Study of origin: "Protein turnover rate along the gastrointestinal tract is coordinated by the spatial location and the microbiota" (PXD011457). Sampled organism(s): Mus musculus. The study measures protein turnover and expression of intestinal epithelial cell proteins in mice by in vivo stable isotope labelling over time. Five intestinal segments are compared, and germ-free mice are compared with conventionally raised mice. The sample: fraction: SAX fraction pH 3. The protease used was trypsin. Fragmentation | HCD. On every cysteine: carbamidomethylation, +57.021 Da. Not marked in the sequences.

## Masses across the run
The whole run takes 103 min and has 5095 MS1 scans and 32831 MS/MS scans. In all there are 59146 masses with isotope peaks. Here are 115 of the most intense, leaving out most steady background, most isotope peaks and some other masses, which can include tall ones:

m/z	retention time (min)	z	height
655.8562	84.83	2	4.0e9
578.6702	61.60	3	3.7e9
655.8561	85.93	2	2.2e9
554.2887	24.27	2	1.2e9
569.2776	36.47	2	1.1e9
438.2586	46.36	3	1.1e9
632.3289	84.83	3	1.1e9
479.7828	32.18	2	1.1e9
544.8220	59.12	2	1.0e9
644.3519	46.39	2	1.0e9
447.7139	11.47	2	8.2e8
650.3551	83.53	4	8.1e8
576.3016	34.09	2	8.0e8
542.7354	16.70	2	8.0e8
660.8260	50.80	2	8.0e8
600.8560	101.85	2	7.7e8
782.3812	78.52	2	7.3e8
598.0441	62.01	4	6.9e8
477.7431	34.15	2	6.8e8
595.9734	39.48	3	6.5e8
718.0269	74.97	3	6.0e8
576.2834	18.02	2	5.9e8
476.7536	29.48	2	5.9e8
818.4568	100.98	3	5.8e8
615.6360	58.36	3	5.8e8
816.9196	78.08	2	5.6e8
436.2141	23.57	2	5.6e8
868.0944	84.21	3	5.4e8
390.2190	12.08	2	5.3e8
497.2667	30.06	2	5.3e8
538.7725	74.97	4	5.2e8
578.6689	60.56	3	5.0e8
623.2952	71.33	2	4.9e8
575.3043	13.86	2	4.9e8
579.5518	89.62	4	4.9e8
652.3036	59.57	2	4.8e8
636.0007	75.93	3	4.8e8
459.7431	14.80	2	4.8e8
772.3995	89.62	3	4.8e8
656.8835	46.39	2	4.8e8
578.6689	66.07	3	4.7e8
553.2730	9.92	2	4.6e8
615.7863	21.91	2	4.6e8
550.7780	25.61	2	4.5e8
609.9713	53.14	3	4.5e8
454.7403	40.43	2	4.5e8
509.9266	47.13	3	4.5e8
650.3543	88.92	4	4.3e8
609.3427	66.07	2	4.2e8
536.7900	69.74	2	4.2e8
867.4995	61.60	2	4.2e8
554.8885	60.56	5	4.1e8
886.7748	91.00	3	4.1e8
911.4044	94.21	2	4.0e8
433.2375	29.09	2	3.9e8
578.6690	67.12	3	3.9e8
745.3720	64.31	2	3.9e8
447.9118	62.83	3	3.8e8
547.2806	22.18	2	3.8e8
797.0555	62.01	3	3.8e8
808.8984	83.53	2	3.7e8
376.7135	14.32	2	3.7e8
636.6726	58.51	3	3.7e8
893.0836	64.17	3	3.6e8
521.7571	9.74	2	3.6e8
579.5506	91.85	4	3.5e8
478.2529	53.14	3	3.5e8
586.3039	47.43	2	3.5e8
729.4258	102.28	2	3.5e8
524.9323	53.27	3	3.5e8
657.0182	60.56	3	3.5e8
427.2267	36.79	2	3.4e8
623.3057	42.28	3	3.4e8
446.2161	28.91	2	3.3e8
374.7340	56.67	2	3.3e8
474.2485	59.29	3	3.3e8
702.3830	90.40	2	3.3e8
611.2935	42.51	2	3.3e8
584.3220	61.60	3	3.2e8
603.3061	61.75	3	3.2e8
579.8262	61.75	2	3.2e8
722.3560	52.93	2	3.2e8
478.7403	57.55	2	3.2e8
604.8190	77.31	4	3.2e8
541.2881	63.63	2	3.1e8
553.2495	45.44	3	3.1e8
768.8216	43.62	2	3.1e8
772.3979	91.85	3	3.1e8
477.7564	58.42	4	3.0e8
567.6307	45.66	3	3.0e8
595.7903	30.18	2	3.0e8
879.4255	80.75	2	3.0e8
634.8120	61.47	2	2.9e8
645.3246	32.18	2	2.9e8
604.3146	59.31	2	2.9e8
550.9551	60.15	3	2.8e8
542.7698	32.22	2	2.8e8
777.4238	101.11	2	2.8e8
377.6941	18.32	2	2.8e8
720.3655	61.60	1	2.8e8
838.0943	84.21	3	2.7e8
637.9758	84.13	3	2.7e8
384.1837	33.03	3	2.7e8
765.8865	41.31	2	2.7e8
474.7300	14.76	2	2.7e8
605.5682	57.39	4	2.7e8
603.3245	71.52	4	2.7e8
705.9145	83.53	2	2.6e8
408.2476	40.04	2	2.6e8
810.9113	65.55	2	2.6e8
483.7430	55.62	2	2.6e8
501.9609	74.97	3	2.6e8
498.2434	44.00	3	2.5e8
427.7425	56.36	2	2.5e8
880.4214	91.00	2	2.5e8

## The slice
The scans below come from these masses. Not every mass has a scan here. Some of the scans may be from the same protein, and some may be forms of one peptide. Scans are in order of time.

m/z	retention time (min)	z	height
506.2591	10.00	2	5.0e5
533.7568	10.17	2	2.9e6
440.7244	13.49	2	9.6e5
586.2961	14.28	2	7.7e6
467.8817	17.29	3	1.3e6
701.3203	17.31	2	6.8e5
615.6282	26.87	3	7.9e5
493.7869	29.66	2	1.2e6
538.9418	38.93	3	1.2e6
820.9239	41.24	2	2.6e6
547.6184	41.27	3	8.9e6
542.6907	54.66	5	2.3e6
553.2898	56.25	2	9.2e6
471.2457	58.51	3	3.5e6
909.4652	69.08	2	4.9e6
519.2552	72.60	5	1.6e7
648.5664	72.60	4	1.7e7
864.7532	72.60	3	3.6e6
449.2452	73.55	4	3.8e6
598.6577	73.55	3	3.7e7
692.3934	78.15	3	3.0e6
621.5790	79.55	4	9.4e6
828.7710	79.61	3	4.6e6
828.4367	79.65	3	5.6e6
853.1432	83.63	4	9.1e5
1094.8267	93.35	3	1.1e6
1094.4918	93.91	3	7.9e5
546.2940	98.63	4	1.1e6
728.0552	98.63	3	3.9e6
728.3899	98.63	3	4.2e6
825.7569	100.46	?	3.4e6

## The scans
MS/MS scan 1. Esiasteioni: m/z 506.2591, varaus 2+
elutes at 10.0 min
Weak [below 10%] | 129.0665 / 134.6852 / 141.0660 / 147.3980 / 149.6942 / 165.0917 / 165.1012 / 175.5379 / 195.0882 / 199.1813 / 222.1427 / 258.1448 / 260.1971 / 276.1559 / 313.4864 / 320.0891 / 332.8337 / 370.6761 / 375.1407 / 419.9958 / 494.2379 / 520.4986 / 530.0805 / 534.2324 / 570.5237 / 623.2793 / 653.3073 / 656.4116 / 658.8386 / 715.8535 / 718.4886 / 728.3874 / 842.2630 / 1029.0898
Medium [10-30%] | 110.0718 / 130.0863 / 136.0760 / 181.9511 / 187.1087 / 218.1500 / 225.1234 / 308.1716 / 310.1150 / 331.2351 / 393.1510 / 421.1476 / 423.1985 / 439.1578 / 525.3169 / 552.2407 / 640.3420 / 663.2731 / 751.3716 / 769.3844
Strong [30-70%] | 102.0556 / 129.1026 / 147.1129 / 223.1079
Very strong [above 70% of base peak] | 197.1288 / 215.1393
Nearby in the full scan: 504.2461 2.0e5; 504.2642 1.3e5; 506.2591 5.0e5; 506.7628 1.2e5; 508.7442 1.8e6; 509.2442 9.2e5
Ions assigned:
147.1129 → y1 +K
218.1500 → y2 +A
331.2351 → y3 +L
525.3169 → y5 +GH
640.3420 → y6 +D
769.3844 → y7 +E
129.1026 → y1-H2O
130.0863 → y1-NH3
751.3716 → y7-H2O
225.1234 → b2-H2O
663.2731 → b6-H2O
102.0556 → a1
215.1393 → a2
195.0882 → int(GH)
308.1716 → int(GHL)
310.1150 → int(DGH)
423.1985 → int(DGHL)
439.1578 → int(EDGH)
110.0718 → immonium H
Interpretation: ELEDGHLAK - 99%

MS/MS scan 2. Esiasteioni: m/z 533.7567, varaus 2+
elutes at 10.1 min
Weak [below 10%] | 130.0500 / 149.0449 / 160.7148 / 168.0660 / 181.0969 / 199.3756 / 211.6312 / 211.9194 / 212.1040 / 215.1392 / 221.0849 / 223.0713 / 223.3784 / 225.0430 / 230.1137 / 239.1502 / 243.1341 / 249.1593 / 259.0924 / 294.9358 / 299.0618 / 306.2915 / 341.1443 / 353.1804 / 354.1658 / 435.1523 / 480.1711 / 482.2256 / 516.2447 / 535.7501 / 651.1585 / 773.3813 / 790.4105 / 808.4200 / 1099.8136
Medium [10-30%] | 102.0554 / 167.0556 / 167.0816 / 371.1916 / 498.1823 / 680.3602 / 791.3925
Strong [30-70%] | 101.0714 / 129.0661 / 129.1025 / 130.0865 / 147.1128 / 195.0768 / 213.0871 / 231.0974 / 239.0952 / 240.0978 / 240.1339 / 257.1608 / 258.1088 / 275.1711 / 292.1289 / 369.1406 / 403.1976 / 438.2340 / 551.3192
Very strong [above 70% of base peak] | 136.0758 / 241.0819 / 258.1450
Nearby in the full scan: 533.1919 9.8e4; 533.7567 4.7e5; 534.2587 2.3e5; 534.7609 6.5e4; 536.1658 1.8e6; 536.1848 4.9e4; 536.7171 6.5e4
Ions assigned:
147.1128 → y1 +K
275.1711 → y2 +Q
438.2340 → y3 +Y
551.3192 → y4 +L
680.3602 → y5 +E
808.4200 → y6 +Q
259.0924 → b2 +EE
129.1025 → y1-H2O
130.0865 → y1-NH3
257.1608 → y2-H2O
258.1450 → y2-NH3
790.4105 → y6-H2O
791.3925 → y6-NH3
241.0819 → b2-H2O
369.1406 → b3-H2O
498.1823 → b4-H2O
102.0554 → a1
231.0974 → a2
215.1392 → int(EL-CO)
230.1137 → int(EQ-CO)
240.0978 → int(EQ-H2O)
243.1341 → int(EL)
258.1088 → int(EQ)
292.1289 → int(YQ)
353.1804 → int(QEL-H2O)
371.1916 → int(QEL)
101.0714 → immonium Q
136.0758 → immonium Y
Interpretation: EEQELYQK - 99%

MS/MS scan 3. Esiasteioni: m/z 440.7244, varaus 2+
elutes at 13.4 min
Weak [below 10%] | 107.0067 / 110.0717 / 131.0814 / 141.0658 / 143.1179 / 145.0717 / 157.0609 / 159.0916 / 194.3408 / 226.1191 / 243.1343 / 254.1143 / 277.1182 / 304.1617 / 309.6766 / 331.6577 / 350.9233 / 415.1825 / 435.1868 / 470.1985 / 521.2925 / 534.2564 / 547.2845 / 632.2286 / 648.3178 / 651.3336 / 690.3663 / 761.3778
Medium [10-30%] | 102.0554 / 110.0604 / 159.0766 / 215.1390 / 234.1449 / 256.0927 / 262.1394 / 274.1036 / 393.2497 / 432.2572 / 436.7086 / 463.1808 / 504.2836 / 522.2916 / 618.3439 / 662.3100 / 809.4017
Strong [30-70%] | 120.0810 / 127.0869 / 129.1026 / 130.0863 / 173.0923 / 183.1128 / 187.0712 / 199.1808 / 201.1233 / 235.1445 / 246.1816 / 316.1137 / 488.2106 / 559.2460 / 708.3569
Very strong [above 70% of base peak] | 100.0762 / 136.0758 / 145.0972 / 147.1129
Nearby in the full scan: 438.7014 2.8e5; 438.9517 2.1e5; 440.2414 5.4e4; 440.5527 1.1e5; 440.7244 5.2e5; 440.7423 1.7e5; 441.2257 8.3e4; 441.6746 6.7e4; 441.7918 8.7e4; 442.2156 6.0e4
Ions assigned:
147.1129 → y1 +K
246.1816 → y2 +V
393.2497 → y3 +F
522.2916 → y4 +E
651.3336 → y5 +E
708.3569 → y6 +G
809.4017 → y7 +T
173.0923 → b2 +AT
129.1026 → y1-H2O
130.0863 → y1-NH3
504.2836 → y4-H2O
145.0972 → a2
316.1137 → int(GEE)
463.1808 → int(GEEF)
102.0554 → immonium E
120.0810 → immonium F
Interpretation: ATGEEFVK - 98%

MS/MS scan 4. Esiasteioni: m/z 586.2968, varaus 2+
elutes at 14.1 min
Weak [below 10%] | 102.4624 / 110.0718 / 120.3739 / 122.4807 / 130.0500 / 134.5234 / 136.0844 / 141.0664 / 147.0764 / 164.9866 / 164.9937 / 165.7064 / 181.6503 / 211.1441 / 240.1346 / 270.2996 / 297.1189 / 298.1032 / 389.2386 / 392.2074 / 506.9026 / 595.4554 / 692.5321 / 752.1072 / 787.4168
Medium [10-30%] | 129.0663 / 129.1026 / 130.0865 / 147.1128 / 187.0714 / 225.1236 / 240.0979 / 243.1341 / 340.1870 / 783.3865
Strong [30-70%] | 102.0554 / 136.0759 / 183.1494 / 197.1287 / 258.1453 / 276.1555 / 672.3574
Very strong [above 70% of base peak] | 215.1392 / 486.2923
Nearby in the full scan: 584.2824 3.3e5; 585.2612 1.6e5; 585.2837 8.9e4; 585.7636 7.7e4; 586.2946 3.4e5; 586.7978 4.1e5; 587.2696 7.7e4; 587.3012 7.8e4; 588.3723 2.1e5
Ions assigned:
147.1128 → y1 +K
276.1555 → y2 +E
389.2386 → y3 +I
486.2923 → y4 +P
672.3574 → y6 +GE
243.1341 → b2 +EL
129.1026 → y1-H2O
130.0865 → y1-NH3
258.1453 → y2-H2O
783.3865 → y7-NH3
225.1236 → b2-H2O
102.0554 → a1
215.1392 → a2
183.1494 → int(PI-CO)
187.0714 → int(GE)
211.1441 → int(PI)
340.1870 → int(EPI)
Interpretation: ELEQGEPIEK - 99%

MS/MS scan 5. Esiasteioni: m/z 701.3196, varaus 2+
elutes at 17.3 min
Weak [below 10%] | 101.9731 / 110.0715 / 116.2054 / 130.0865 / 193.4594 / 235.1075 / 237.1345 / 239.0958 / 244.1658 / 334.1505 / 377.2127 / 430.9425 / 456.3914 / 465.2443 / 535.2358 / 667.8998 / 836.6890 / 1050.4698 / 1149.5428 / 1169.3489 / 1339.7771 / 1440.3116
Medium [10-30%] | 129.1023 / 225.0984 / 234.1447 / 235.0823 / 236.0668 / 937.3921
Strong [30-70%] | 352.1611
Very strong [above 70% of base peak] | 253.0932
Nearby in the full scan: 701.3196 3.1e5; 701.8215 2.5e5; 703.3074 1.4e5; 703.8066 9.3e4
Ions assigned:
234.1447 → y2 +SK
535.2358 → y5 +GED
937.3921 → y8 +LCE
1050.4698 → y9 +L
1149.5428 → y10 +V
253.0932 → b2 +DH
352.1611 → b3 +V
465.2443 → b4 +L
129.1023 → y1-H2O
130.0865 → y1-NH3
235.0823 → b2-H2O
334.1505 → b3-H2O
225.0984 → a2
237.1345 → int(HV)
110.0715 → immonium H
Interpretation: DHVLLCEGEDSK - 90%

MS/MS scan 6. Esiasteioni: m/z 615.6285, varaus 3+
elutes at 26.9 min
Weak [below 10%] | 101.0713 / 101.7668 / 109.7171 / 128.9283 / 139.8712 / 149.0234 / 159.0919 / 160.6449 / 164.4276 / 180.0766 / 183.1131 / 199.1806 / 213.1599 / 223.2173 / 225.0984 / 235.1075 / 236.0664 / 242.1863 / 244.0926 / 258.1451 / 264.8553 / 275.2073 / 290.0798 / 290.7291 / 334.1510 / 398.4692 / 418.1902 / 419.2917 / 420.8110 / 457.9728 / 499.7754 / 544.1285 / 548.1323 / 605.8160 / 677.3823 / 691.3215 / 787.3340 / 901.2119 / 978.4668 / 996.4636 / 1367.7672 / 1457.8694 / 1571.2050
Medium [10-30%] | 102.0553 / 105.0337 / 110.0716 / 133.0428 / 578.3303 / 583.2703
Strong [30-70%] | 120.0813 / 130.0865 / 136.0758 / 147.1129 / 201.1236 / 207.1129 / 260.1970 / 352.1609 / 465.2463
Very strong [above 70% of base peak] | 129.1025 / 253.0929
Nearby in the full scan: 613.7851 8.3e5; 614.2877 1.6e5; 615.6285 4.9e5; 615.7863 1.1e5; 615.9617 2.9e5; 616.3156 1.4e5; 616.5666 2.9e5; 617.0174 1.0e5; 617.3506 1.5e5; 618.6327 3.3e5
Compared with scan 5, the neutral mass is about 443.24 Da heavier. The peaks in common include that scan's b2, b3 and b4. Moved by the same mass: scan 5's y2 to 677.3823 (y6 here), y5 to 978.4668 (y9 here).
Ions assigned:
147.1129 → y1 +K
260.1970 → y2 +L
677.3823 → y6
978.4668 → y9 +GED
253.0929 → b2 +DH
352.1609 → b3 +V
465.2463 → b4 +L
578.3303 → b5 +L
129.1025 → y1-H2O
130.0865 → y1-NH3
242.1863 → y2-H2O
334.1510 → b3-H2O
225.0984 → a2
213.1599 → int(VL)
290.0798 → int(CE)
418.1902 → int(DSKS)
102.0553 → immonium E
110.0716 → immonium H
133.0428 → immonium C(cam)
Interpretation: DHVLLCEGEDSKSDLK - 99%

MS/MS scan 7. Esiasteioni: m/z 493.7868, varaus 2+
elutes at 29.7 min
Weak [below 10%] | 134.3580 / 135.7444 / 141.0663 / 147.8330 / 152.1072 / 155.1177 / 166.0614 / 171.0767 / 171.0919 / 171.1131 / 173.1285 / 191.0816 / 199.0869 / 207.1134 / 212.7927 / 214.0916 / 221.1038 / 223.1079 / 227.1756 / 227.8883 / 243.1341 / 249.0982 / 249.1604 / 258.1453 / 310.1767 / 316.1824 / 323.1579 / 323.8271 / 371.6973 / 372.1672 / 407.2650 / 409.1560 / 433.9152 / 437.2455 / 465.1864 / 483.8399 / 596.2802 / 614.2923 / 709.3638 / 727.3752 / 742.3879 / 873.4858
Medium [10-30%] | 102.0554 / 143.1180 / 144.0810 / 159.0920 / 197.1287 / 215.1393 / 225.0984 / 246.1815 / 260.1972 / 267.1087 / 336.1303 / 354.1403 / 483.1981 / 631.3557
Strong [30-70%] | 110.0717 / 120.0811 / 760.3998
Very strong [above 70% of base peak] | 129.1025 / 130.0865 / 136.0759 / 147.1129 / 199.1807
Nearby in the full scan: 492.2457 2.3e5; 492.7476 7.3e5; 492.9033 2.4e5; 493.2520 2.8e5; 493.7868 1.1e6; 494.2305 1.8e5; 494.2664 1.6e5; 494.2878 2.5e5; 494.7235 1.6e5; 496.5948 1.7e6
Ions assigned:
147.1129 → y1 +K
260.1972 → y2 +I
407.2650 → y3 +F
631.3557 → y5 +HS
316.1824 → y5++
760.3998 → y6 +E
873.4858 → y7 +L
437.2455 → y7++
227.1756 → b2 +LL
727.3752 → b6
129.1025 → y1-H2O
130.0865 → y1-NH3
742.3879 → y6-H2O
371.6973 → y6-H2O++
709.3638 → b6-H2O
199.1807 → a2
215.1393 → int(LE-CO)
225.0984 → int(HS)
243.1341 → int(LE)
249.0982 → int(EH-H2O)
267.1087 → int(EH)
336.1303 → int(EHS-H2O)
354.1403 → int(EHS)
372.1672 → int(HSF)
102.0554 → immonium E
110.0717 → immonium H
120.0811 → immonium F
Interpretation: LLEHSFIK - 99%

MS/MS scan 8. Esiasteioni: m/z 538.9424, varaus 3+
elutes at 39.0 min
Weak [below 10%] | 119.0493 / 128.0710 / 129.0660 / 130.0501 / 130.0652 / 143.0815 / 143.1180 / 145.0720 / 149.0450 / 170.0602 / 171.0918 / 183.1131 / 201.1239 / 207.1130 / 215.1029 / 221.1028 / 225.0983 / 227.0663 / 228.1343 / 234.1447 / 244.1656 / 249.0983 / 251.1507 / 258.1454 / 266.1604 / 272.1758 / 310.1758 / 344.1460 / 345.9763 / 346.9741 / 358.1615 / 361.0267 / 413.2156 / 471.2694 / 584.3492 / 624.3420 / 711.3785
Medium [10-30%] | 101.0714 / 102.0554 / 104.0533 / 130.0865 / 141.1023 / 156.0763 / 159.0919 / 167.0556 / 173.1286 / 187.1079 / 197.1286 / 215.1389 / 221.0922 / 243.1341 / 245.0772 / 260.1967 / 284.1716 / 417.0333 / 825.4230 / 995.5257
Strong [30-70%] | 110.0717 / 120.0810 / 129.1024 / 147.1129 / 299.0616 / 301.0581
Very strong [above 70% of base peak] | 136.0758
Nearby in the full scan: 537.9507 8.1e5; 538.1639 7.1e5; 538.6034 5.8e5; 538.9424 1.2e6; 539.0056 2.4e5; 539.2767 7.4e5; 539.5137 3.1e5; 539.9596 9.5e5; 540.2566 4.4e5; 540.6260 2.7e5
Ions assigned:
147.1129 → y1 +K
284.1716 → y2 +H
413.2156 → y3 +E
207.1130 → y3++
711.3785 → y6 +GQI
825.4230 → y7 +N
995.5257 → y9 +GL
243.1341 → b2 +IE
358.1615 → b3 +D
129.1024 → y1-H2O
130.0865 → y1-NH3
266.1604 → y2-H2O
215.1389 → a2
344.1460 → int(EDV)
101.0714 → immonium Q
102.0554 → immonium E
110.0717 → immonium H
136.0758 → immonium Y
Interpretation: IEDVYGLNGQIEHK - 99%

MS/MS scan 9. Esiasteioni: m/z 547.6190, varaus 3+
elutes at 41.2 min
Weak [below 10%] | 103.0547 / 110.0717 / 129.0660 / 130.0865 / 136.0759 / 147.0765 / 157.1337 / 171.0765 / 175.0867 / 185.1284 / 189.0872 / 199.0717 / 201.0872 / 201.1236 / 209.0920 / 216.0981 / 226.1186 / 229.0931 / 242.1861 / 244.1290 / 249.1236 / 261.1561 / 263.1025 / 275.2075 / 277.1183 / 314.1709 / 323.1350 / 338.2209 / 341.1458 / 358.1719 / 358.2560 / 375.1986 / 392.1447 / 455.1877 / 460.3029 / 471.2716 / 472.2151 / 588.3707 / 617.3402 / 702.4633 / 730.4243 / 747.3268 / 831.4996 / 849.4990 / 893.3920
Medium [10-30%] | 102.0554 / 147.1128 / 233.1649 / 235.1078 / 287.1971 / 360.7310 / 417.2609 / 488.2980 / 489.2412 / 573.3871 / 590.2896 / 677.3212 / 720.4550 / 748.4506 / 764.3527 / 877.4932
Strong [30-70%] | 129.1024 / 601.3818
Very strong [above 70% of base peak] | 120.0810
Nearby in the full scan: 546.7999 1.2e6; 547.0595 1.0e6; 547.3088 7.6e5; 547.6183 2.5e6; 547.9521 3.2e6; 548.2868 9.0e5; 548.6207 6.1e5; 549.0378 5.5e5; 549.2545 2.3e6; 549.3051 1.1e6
Ions assigned:
147.1128 → y1 +K
375.1986 → y3 +NN
489.2412 → y4 +N
590.2896 → y5 +T
677.3212 → y6 +S
764.3527 → y7 +S
893.3920 → y8 +E
417.2609 → b3 +FIR
488.2980 → b4 +A
601.3818 → b5 +L
748.4506 → b6 +F
877.4932 → b7 +E
129.1024 → y1-H2O
130.0865 → y1-NH3
244.1290 → y2-NH3
358.1719 → y3-NH3
472.2151 → y4-NH3
747.3268 → y7-NH3
471.2716 → b4-NH3
233.1649 → a2
460.3029 → a4
573.3871 → a5
720.4550 → a6
849.4990 → a7
157.1337 → int(AL-CO)
171.0765 → int(ST-H2O)
185.1284 → int(AL)
189.0872 → int(ST)
216.0981 → int(TN)
229.0931 → int(NN)
249.1236 → int(FE-CO)
277.1183 → int(FE)
102.0554 → immonium E
120.0810 → immonium F
Interpretation: FIRALFESSTNNNK - 99%

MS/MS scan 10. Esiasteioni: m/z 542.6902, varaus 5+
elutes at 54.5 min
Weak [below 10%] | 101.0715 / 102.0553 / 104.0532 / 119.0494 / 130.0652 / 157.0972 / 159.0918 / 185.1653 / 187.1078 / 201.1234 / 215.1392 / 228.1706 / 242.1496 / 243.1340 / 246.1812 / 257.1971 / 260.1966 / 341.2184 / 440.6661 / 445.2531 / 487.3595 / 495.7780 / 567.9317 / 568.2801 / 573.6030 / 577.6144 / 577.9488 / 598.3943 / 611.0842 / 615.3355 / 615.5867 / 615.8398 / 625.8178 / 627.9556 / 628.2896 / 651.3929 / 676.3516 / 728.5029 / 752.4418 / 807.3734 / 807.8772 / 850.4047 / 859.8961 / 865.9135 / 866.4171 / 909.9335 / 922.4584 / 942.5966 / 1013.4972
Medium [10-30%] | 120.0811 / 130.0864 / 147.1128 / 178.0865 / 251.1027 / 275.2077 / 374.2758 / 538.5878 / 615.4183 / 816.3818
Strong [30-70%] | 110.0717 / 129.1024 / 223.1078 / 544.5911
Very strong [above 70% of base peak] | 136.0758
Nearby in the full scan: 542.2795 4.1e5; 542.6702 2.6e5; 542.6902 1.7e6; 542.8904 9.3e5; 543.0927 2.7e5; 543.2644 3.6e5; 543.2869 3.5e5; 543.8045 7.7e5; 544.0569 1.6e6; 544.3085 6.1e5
Ions assigned:
147.1128 → y1 +K
275.2077 → y2 +K
374.2758 → y3 +V
487.3595 → y4 +I
615.4183 → y5 +Q
728.5029 → y6 +I
942.5966 → y8 +DV
251.1027 → b2 +YS
627.9556 → b16+++
129.1024 → y1-H2O
130.0864 → y1-NH3
257.1971 → y2-H2O
598.3943 → y5-NH3
223.1078 → a2
157.0972 → int(VG)
215.1392 → int(LT)
228.1706 → int(VK)
242.1496 → int(IQ)
341.2184 → int(VIQ)
651.3929 → int(PQRVGL)
101.0715 → immonium Q
102.0553 → immonium E
104.0532 → immonium M
110.0717 → immonium H
136.0758 → immonium Y
628.2896 → b16+++ isotope
Interpretation: YSPQRVGLTHTMEHEDVIQIVKK picked at isotope +1 - 90%

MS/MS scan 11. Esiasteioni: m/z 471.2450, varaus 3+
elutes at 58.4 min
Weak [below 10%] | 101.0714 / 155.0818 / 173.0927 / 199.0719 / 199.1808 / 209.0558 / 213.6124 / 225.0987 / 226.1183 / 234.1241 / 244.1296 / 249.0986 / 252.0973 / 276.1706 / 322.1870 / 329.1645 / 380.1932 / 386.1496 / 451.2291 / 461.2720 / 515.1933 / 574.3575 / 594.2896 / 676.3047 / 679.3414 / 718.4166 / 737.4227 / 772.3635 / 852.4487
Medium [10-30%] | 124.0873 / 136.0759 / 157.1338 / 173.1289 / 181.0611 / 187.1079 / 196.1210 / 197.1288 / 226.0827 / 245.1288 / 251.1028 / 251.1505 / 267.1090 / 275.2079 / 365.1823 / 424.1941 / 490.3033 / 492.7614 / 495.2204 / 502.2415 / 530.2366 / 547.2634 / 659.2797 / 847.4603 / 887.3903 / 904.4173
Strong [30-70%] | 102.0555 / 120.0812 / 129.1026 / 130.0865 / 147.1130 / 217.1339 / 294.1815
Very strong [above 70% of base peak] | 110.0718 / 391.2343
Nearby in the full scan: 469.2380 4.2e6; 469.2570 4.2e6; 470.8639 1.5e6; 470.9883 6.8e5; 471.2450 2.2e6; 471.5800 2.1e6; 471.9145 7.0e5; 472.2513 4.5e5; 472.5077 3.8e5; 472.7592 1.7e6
Ions assigned:
147.1130 → y1 +K
294.1815 → y2 +F
391.2343 → y3 +P
196.1210 → y3++
490.3033 → y4 +V
718.4166 → y6 +LD
847.4603 → y7 +E
492.7614 → y8++ +H
129.1026 → y1-H2O
130.0865 → y1-NH3
276.1706 → y2-H2O
226.0827 → b2-H2O
547.2634 → b5-H2O
676.3047 → b6-H2O
904.4173 → b8-H2O
502.2415 → b9-H2O++
102.0555 → a1
197.1288 → int(VP)
217.1339 → int(PF-CO)
245.1288 → int(PF)
249.0986 → int(HE-H2O)
251.1505 → int(LH)
267.1090 → int(HE)
322.1870 → int(ALH)
380.1932 → int(LHE)
451.2291 → int(ALHE)
495.2204 → int(HELD)
110.0718 → immonium H
120.0812 → immonium F
Interpretation: ENALHELDVPFK - 99%

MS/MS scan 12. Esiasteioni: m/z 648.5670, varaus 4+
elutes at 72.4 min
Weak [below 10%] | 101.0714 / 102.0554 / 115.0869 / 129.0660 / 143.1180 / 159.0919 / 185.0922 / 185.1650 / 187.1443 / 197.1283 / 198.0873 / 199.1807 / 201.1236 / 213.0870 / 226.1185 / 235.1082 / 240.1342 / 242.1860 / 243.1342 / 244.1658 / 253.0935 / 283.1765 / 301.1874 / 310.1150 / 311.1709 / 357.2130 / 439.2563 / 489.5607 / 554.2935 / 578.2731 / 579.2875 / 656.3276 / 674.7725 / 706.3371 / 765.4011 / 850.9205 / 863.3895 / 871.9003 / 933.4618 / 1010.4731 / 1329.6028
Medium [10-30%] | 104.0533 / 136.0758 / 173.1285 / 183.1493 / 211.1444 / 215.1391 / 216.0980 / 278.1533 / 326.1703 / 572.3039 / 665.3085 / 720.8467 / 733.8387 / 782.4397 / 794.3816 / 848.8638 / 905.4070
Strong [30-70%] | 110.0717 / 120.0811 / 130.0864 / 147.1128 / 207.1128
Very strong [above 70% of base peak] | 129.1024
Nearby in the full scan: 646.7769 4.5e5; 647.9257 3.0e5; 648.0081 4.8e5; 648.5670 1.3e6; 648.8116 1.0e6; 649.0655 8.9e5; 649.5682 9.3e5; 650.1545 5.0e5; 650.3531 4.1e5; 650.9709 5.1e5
Ions assigned:
147.1128 → y1 +K
278.1533 → y2 +M
579.2875 → y9++
1329.6028 → y11 +GD
665.3085 → y11++
733.8387 → y12++ +H
489.5607 → y12+++
848.8638 → y14++ +DD
905.4070 → y15++ +L
1010.4731 → y17++ +PL
129.0660 → b2 +AG
216.0980 → b3 +S
572.3039 → b6 +LKD
782.4397 → b8 +PL
129.1024 → y1-H2O
130.0864 → y1-NH3
198.0873 → b3-H2O
311.1709 → b4-H2O
554.2935 → b6-H2O
439.2563 → b9-H2O++
101.0714 → a2
173.1285 → int(SL-CO)
183.1493 → int(PL-CO)
185.0922 → int(DP-CO)
201.1236 → int(SL)
211.1444 → int(PL)
213.0870 → int(DP)
242.1860 → int(LK)
253.0935 → int(DH)
310.1150 → int(DHG)
326.1703 → int(DPL)
357.2130 → int(LKD)
104.0533 → immonium M
110.0717 → immonium H
120.0811 → immonium F
Interpretation: AGSLKDPLLDDHGDFIRMCTAMK - 90%

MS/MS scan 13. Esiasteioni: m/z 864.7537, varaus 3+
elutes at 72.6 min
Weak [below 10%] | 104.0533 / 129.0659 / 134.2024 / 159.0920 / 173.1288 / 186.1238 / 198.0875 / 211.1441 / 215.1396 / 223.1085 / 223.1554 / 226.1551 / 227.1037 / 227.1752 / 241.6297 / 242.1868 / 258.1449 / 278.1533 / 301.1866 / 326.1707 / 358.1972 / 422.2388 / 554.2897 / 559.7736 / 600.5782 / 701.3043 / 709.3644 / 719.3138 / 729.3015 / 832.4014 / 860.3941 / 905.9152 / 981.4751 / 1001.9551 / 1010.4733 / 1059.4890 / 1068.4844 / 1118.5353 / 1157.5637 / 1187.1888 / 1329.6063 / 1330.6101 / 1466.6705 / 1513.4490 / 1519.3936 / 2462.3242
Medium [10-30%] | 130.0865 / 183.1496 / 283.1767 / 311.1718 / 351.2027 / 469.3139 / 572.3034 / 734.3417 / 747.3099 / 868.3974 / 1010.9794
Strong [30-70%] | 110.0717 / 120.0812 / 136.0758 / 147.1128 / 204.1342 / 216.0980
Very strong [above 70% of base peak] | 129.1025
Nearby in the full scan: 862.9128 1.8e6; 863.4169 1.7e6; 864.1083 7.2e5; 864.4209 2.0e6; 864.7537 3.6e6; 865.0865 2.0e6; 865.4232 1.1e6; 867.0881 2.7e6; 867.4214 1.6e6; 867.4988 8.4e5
Ions assigned:
147.1128 → y1 +K
278.1533 → y2 +M
1157.5637 → y9
1329.6063 → y11 +GD
1466.6705 → y12 +H
1010.4733 → y17++
129.0659 → b2 +AG
216.0980 → b3 +S
572.3034 → b6 +LKD
129.1025 → y1-H2O
130.0865 → y1-NH3
1001.9551 → y17-NH3++
198.0875 → b3-H2O
311.1718 → b4-H2O
554.2897 → b6-H2O
258.1449 → int(GSL)
326.1707 → int(DPL)
104.0533 → immonium M
110.0717 → immonium H
120.0812 → immonium F
1010.9794 → y17++ isotope
1330.6101 → y11 isotope
Interpretation: AGSLKDPLLDDHGDFIRMCTAMK picked at isotope +1 - 90%

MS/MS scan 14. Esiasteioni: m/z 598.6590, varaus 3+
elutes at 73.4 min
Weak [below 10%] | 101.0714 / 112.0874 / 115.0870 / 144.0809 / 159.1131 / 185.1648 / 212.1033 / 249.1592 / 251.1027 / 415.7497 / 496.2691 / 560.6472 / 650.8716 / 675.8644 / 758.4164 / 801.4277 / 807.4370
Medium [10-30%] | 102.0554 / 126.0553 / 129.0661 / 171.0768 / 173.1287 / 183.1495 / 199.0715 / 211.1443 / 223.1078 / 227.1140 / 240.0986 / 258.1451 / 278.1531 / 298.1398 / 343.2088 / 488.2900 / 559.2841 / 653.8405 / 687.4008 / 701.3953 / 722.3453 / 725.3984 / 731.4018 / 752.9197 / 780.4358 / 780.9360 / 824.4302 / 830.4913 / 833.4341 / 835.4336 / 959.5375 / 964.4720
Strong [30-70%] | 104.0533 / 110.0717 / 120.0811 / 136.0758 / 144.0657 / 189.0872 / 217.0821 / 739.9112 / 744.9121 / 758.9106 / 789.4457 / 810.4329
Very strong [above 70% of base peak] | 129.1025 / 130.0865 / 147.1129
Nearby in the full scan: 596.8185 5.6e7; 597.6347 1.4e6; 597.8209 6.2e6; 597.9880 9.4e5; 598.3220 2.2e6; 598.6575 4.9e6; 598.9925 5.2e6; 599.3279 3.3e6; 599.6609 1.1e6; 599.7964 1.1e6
Ions assigned:
147.1129 → y1 +K
278.1531 → y2 +M
488.2900 → y4 +PL
830.4913 → y7 +SVR
415.7497 → y7++
959.5375 → y8 +E
739.9112 → y12++
789.4457 → y13++ +V
217.0821 → b2 +DT
559.2841 → b5 +VSR
722.3453 → b6 +Y
835.4336 → b7 +L
964.4720 → b8 +E
653.8405 → b11++ +SVR
758.9106 → b13++ +PL
824.4302 → b14++ +M
129.1025 → y1-H2O
130.0865 → y1-NH3
731.4018 → y12-NH3++
780.4358 → y13-H2O++
780.9360 → y13-NH3++
199.0715 → b2-H2O
298.1398 → b3-H2O
189.0872 → a2
807.4370 → a7
183.1495 → int(PL-CO)
211.1443 → int(PL)
343.2088 → int(VSR)
102.0554 → immonium E
104.0533 → immonium M
112.0874 → immonium R-NH3
136.0758 → immonium Y
Interpretation: DTVSRYLESVRPLMK - 99%

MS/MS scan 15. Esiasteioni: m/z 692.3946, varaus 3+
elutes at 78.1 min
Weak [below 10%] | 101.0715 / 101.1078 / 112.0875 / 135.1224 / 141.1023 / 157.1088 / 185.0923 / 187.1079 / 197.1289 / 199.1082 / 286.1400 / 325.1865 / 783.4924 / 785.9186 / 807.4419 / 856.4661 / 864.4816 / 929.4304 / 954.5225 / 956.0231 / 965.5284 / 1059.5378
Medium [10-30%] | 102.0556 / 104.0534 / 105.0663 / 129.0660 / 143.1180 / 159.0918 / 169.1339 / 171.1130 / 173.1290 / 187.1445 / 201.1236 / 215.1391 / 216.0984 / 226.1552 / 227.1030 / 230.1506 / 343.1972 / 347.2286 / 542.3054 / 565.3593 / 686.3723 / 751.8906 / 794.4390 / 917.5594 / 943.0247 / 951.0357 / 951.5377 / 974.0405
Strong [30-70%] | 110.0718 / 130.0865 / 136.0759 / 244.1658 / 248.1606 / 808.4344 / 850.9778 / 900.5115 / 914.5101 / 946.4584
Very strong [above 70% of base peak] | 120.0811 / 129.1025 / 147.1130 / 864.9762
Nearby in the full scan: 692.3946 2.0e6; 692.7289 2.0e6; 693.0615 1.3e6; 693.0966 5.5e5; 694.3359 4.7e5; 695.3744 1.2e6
Ions assigned:
147.1130 → y1 +K
248.1606 → y2 +T
347.2286 → y3 +V
917.5594 → y8
565.3593 → y10++ +LV
542.3054 → b5
946.4584 → b9
1059.5378 → b10 +L
686.3723 → b13++ +VGR
751.8906 → b14++ +M
808.4344 → b15++ +L
864.9762 → b16++ +L
914.5101 → b17++ +V
129.1025 → y1-H2O
130.0865 → y1-NH3
230.1506 → y2-H2O
900.5115 → y17-H2O++
951.0357 → y18-H2O++
929.4304 → b9-NH3
856.4661 → b16-NH3++
956.0231 → b18-H2O++
173.1290 → int(VT-CO)
187.1079 → int(VS)
201.1236 → int(VT)
101.0715 → immonium Q
101.1078 → immonium K
104.0534 → immonium M
112.0875 → immonium R-NH3
951.5377 → y18-H2O++ isotope
Interpretation: RTQGVSTTDLVGRMLLVTK - 99%

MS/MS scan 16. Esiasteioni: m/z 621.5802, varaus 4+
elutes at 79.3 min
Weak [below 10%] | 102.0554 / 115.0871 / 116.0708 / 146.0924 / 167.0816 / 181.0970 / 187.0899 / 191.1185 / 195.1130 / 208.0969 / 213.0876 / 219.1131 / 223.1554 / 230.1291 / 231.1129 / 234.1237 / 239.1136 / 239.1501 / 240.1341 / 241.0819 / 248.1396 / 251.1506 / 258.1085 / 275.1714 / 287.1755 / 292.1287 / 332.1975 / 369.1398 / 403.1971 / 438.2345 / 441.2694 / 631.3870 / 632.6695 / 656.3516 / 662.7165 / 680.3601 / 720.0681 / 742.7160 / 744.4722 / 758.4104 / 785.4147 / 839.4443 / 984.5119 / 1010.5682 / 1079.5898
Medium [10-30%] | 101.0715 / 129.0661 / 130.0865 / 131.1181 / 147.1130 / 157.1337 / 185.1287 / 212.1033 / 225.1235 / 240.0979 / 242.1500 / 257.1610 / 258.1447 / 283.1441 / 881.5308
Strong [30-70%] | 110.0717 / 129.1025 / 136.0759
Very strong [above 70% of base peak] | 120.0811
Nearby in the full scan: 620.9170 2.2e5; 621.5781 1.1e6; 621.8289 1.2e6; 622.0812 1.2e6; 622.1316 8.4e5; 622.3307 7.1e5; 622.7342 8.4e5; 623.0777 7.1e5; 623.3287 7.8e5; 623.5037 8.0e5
Compared with scan 2, the neutral mass is about 1416.79 Da heavier. The peaks in common include that scan's y1, y2, y3 and y5.
Ions assigned:
147.1130 → y1 +K
275.1714 → y2 +Q
438.2345 → y3 +Y
680.3601 → y5 +EL
656.3516 → y15+++
242.1500 → b2 +LQ
129.1025 → y1-H2O
130.0865 → y1-NH3
257.1610 → y2-H2O
258.1447 → y2-NH3
225.1235 → b2-NH3
101.0715 → immonium Q
102.0554 → immonium E
120.0811 → immonium F
136.0759 → immonium Y
Interpretation: LQQFFNERILKEEQELYQK - 90%

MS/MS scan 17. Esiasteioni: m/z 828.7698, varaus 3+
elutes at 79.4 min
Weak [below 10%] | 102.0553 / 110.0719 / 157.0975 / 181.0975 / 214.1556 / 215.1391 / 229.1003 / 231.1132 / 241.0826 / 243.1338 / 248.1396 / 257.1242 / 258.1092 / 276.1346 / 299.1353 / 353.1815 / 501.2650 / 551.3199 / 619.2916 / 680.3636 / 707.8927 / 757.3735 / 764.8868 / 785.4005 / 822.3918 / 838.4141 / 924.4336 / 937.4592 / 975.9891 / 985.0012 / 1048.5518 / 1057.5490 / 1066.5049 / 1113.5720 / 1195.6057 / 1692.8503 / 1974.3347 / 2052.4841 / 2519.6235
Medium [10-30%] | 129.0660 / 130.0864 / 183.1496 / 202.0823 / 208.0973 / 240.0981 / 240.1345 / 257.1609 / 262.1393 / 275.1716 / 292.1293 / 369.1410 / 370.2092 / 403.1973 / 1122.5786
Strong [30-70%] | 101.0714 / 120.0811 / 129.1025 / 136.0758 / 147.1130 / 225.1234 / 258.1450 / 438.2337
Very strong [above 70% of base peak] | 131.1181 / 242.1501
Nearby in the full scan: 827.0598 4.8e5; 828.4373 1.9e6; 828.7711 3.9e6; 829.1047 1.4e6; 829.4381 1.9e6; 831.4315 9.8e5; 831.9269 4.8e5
Ions assigned:
147.1130 → y1 +K
275.1716 → y2 +Q
438.2337 → y3 +Y
551.3199 → y4 +L
680.3636 → y5 +E
937.4592 → y7 +EQ
1066.5049 → y8 +E
1057.5490 → y16++
242.1501 → b2 +LQ
370.2092 → b3 +Q
129.1025 → y1-H2O
130.0864 → y1-NH3
257.1609 → y2-H2O
258.1450 → y2-NH3
1048.5518 → y16-H2O++
225.1234 → b2-NH3
353.1815 → b3-NH3
214.1556 → a2
215.1391 → int(EL-CO)
240.0981 → int(EQ-H2O)
243.1338 → int(EL)
248.1396 → int(QF-CO)
257.1242 → int(QQ)
258.1092 → int(EQ)
276.1346 → int(QF)
292.1293 → int(YQ)
101.0714 → immonium Q
102.0553 → immonium E
120.0811 → immonium F
136.0758 → immonium Y
Interpretation: LQQFFNERILKEEQELYQK picked at isotope +1 - 99%

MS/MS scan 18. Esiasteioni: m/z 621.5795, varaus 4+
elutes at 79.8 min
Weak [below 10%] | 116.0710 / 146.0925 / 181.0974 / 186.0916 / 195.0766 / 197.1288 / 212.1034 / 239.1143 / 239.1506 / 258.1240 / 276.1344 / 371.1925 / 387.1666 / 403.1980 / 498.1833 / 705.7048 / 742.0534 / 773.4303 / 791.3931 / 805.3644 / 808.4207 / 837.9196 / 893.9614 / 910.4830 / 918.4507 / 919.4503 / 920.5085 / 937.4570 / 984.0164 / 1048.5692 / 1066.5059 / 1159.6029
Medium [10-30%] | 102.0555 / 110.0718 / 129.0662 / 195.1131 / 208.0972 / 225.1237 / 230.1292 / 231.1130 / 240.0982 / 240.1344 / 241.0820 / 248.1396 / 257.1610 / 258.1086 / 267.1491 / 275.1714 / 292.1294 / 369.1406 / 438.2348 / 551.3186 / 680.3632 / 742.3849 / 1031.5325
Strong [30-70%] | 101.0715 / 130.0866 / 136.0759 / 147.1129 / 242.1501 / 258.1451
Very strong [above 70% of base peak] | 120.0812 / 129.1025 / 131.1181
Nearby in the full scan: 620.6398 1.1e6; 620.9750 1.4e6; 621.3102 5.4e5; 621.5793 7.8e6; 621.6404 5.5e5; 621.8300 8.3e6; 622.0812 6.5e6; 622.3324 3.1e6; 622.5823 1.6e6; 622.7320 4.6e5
Same precursor as scan 16. The peaks in common include that scan's b2, y1, y2, y3 and y5.
Ions assigned:
147.1129 → y1 +K
275.1714 → y2 +Q
438.2348 → y3 +Y
551.3186 → y4 +L
680.3632 → y5 +E
808.4207 → y6 +Q
937.4570 → y7 +E
1066.5059 → y8 +E
910.4830 → y14++
984.0164 → y15++ +F
242.1501 → b2 +LQ
129.1025 → y1-H2O
130.0866 → y1-NH3
257.1610 → y2-H2O
258.1451 → y2-NH3
791.3931 → y6-NH3
919.4503 → y7-H2O
225.1237 → b2-NH3
893.9614 → b14-NH3++
240.0982 → int(EQ-H2O)
248.1396 → int(QF-CO)
258.1086 → int(EQ)
276.1344 → int(QF)
292.1294 → int(YQ)
371.1925 → int(QEL)
101.0715 → immonium Q
102.0555 → immonium E
120.0812 → immonium F
136.0759 → immonium Y
Interpretation: LQQFFNERILKEEQELYQK - 99%

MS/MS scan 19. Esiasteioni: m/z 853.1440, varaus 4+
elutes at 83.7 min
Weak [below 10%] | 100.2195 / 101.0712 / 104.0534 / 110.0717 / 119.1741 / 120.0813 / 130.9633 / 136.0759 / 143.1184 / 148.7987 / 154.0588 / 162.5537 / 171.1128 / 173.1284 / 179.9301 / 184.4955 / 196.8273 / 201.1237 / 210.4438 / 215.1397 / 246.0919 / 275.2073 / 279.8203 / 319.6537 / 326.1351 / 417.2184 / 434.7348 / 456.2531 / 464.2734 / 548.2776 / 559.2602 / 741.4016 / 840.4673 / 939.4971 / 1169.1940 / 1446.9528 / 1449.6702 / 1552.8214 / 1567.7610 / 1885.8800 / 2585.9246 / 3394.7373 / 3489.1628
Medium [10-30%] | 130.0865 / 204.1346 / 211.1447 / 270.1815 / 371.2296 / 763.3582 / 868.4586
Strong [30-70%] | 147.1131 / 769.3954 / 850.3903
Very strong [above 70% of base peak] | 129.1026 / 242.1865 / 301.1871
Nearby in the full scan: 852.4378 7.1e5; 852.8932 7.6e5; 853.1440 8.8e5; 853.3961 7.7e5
Ions assigned:
147.1131 → y1 +K
275.2073 → y2 +K
763.3582 → y6
850.3903 → y7 +S
559.2602 → b5
769.3954 → b7 +PL
868.4586 → b8 +V
434.7348 → b8++
939.4971 → b9 +A
129.1026 → y1-H2O
130.0865 → y1-NH3
319.6537 → b6-H2O++
548.2776 → b11-H2O++
741.4016 → a7
840.4673 → a8
371.2296 → int(LVAS)
104.0534 → immonium M
Interpretation: NRNSSPLVASSLENMDMNPECLVSPCCAKK picked at isotope +1 - 90%

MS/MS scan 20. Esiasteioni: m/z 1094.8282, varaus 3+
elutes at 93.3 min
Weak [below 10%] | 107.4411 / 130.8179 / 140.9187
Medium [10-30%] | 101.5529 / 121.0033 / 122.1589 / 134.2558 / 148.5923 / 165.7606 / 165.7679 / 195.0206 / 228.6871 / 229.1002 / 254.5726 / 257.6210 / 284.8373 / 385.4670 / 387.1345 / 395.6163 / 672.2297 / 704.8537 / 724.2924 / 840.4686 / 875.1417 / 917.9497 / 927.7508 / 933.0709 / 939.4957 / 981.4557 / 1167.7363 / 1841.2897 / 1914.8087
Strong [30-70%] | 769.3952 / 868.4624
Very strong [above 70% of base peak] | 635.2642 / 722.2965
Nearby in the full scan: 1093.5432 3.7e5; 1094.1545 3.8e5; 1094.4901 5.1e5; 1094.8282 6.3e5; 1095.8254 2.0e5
Ions assigned:
635.2642 → y5
722.2965 → y6 +S
769.3952 → b7
868.4624 → b8 +V
939.4957 → b9 +A
840.4686 → a8
387.1345 → int(PEC)
Interpretation: NRNSSPLVASSLENMDMNPECLVSPCCAK picked at isotope +2 - 60%; alternatively other - 40%

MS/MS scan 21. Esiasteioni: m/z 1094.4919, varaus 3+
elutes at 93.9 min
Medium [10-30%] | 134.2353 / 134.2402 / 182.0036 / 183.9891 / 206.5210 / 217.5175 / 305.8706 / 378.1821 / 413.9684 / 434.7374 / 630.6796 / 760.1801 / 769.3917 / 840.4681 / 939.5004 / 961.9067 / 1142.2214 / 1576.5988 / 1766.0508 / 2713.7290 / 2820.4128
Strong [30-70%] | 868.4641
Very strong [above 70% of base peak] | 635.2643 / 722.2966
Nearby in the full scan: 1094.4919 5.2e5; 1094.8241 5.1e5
Ions assigned:
378.1821 → y3 +CAK
635.2643 → y5 +PC
722.2966 → y6 +S
769.3917 → b7
868.4641 → b8 +V
434.7374 → b8++
939.5004 → b9 +A
840.4681 → a8
Interpretation: NRNSSPLVASSLENMDMNPECLVSPCCAK picked at isotope +1 - 60%; alternatively other - 40%

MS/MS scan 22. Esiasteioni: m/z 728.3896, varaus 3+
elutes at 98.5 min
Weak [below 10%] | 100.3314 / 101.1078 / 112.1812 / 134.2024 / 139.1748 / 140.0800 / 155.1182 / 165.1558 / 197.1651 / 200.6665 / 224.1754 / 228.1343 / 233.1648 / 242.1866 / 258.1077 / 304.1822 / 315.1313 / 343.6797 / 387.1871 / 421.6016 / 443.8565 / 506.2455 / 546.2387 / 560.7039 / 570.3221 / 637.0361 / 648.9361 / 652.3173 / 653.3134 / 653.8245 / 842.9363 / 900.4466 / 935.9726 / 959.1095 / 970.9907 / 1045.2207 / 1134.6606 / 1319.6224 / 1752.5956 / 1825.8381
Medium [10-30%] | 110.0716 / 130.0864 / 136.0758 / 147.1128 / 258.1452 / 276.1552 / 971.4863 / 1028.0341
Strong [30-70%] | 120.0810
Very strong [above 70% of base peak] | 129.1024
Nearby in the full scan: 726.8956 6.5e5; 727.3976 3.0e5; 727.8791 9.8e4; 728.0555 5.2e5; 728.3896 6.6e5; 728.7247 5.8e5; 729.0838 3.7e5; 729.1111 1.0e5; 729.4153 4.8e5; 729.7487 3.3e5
Ions assigned:
147.1128 → y1 +K
276.1552 → y2 +E
506.2455 → y4 +TE
653.3134 → y5 +F
842.9363 → y15++
900.4466 → y16++ +D
935.9726 → y17++ +A
971.4863 → y18++ +A
1028.0341 → y19++ +L
242.1866 → b2 +KL
570.3221 → b6
129.1024 → y1-H2O
130.0864 → y1-NH3
258.1452 → y2-H2O
387.1871 → y3-H2O
224.1754 → b2-H2O
101.1078 → a1
258.1077 → int(AAD)
315.1313 → int(ADAG)
120.0810 → immonium F
Interpretation: KLAADAGTFLSRAVQ[Deamidated]FTEEK - 70%; alternatively KLAADAGTFLSRAVQFTEEK picked at isotope +1 - 15%
A deamidated peptide is hard to tell from a heavier isotope of the unmodified one.

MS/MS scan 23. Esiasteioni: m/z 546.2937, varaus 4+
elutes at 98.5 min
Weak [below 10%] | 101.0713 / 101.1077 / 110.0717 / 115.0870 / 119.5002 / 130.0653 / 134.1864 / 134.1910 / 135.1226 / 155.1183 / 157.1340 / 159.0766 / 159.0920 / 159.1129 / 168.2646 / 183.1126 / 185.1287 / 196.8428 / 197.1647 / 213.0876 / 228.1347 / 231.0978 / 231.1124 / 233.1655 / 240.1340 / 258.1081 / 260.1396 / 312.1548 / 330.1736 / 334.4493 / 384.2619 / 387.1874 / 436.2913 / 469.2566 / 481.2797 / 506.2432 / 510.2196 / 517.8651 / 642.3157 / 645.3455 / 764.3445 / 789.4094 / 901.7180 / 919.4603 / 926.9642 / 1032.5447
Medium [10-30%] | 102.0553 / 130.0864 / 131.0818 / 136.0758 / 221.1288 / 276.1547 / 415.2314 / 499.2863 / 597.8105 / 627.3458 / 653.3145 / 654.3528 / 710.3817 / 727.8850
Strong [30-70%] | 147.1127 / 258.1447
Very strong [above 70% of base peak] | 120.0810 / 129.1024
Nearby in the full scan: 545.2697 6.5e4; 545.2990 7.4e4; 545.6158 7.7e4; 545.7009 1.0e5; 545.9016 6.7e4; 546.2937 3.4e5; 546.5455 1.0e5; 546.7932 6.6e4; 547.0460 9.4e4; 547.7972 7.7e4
Ions assigned:
147.1127 → y1 +K
276.1547 → y2 +E
506.2432 → y4 +TE
653.3145 → y5 +F
597.8105 → y10++
654.3528 → y11++ +L
727.8850 → y12++ +F
384.2619 → b4
499.2863 → b5 +D
627.3458 → b7 +AG
129.1024 → y1-H2O
130.0864 → y1-NH3
258.1447 → y2-H2O
387.1874 → y3-H2O
764.3445 → y6-NH3
645.3455 → y11-H2O++
926.9642 → y17-NH3++
481.2797 → b5-H2O
710.3817 → b8-H2O
101.1077 → a1
131.0818 → int(GT-CO)
157.1340 → int(LA-CO)
159.0766 → int(GT)
185.1287 → int(LA)
213.0876 → int(TE-H2O)
228.1347 → int(VQ)
231.0978 → int(TE)
258.1081 → int(AAD)
101.0713 → immonium Q
102.0553 → immonium E
120.0810 → immonium F
Interpretation: KLAADAGTFLSRAVQFTEEK - 99%

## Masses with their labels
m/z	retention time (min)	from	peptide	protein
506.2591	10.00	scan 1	ELEDGHLAK	Nvl
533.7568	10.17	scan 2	EEQELYQK	Myo6
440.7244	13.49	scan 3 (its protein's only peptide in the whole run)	ATGEEFVK	Esrp2 (rests on one peptide)
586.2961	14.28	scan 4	ELEQGEPIEK	Fermt1
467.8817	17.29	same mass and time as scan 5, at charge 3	DHVLLCEGEDSK	Jpt2
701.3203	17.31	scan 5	DHVLLCEGEDSK	Jpt2
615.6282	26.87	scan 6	DHVLLCEGEDSKSDLK	Jpt2
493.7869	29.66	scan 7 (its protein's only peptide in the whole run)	LLEHSFIK	Map2k7 (rests on one peptide)
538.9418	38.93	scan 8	IEDVYGLNGQIEHK	Ldah
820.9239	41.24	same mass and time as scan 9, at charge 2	FIRALFESSTNNNK	Myo6
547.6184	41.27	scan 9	FIRALFESSTNNNK	Myo6
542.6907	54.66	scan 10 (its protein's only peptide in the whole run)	YSPQRVGLTHTMEHEDVIQIVKK picked at isotope +1	Drg2 (rests on one peptide)
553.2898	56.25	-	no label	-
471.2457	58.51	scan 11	ENALHELDVPFK	Vps13a
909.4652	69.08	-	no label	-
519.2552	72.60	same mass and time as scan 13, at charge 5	AGSLKDPLLDDHGDFIRMCTAMK picked at isotope +1	Myo6
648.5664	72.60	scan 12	AGSLKDPLLDDHGDFIRMCTAMK	Myo6
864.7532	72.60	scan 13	AGSLKDPLLDDHGDFIRMCTAMK picked at isotope +1	Myo6
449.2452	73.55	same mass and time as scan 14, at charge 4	DTVSRYLESVRPLMK	Cpt1a
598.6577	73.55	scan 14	DTVSRYLESVRPLMK	Cpt1a
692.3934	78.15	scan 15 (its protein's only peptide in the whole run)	RTQGVSTTDLVGRMLLVTK	Pcyt2 (rests on one peptide)
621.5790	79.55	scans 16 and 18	LQQFFNERILKEEQELYQK	Myo6
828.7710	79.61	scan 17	LQQFFNERILKEEQELYQK picked at isotope +1	Myo6
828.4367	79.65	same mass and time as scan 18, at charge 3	LQQFFNERILKEEQELYQK	Myo6
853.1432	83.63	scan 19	NRNSSPLVASSLENMDMNPECLVSPCCAKK picked at isotope +1	Fermt1
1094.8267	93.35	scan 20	NRNSSPLVASSLENMDMNPECLVSPCCAK picked at isotope +2 (uncertain)	Fermt1, if the peptide is right
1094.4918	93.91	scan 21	NRNSSPLVASSLENMDMNPECLVSPCCAK picked at isotope +1 (uncertain)	Fermt1, if the peptide is right
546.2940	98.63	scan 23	KLAADAGTFLSRAVQFTEEK	Sh3glb1
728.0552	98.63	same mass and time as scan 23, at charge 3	KLAADAGTFLSRAVQFTEEK	Sh3glb1
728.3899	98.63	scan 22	KLAADAGTFLSRAVQ[Deamidated]FTEEK (uncertain)	Sh3glb1
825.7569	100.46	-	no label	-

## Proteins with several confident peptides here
- Scans 2, 9, 12, 13, 16, 17 and 18: 4 peptides of Unconventional myosin-VI (Myo6, Q64331). These scans cover residues 303-325, 480-498 and 616-629 of its 1262 residues.
- Scans 4 and 19: 2 peptides of Fermitin family homolog 1 (Fermt1, P59113). These scans cover residues 408-417 and 497-526 of its 677 residues. Scans 20 and 21 may belong here too.
- Scans 5 and 6: 2 peptides of Jupiter microtubule associated homolog 2 (Jpt2, Q6PGH2). These scans cover residues 113-128 of its 190 residues.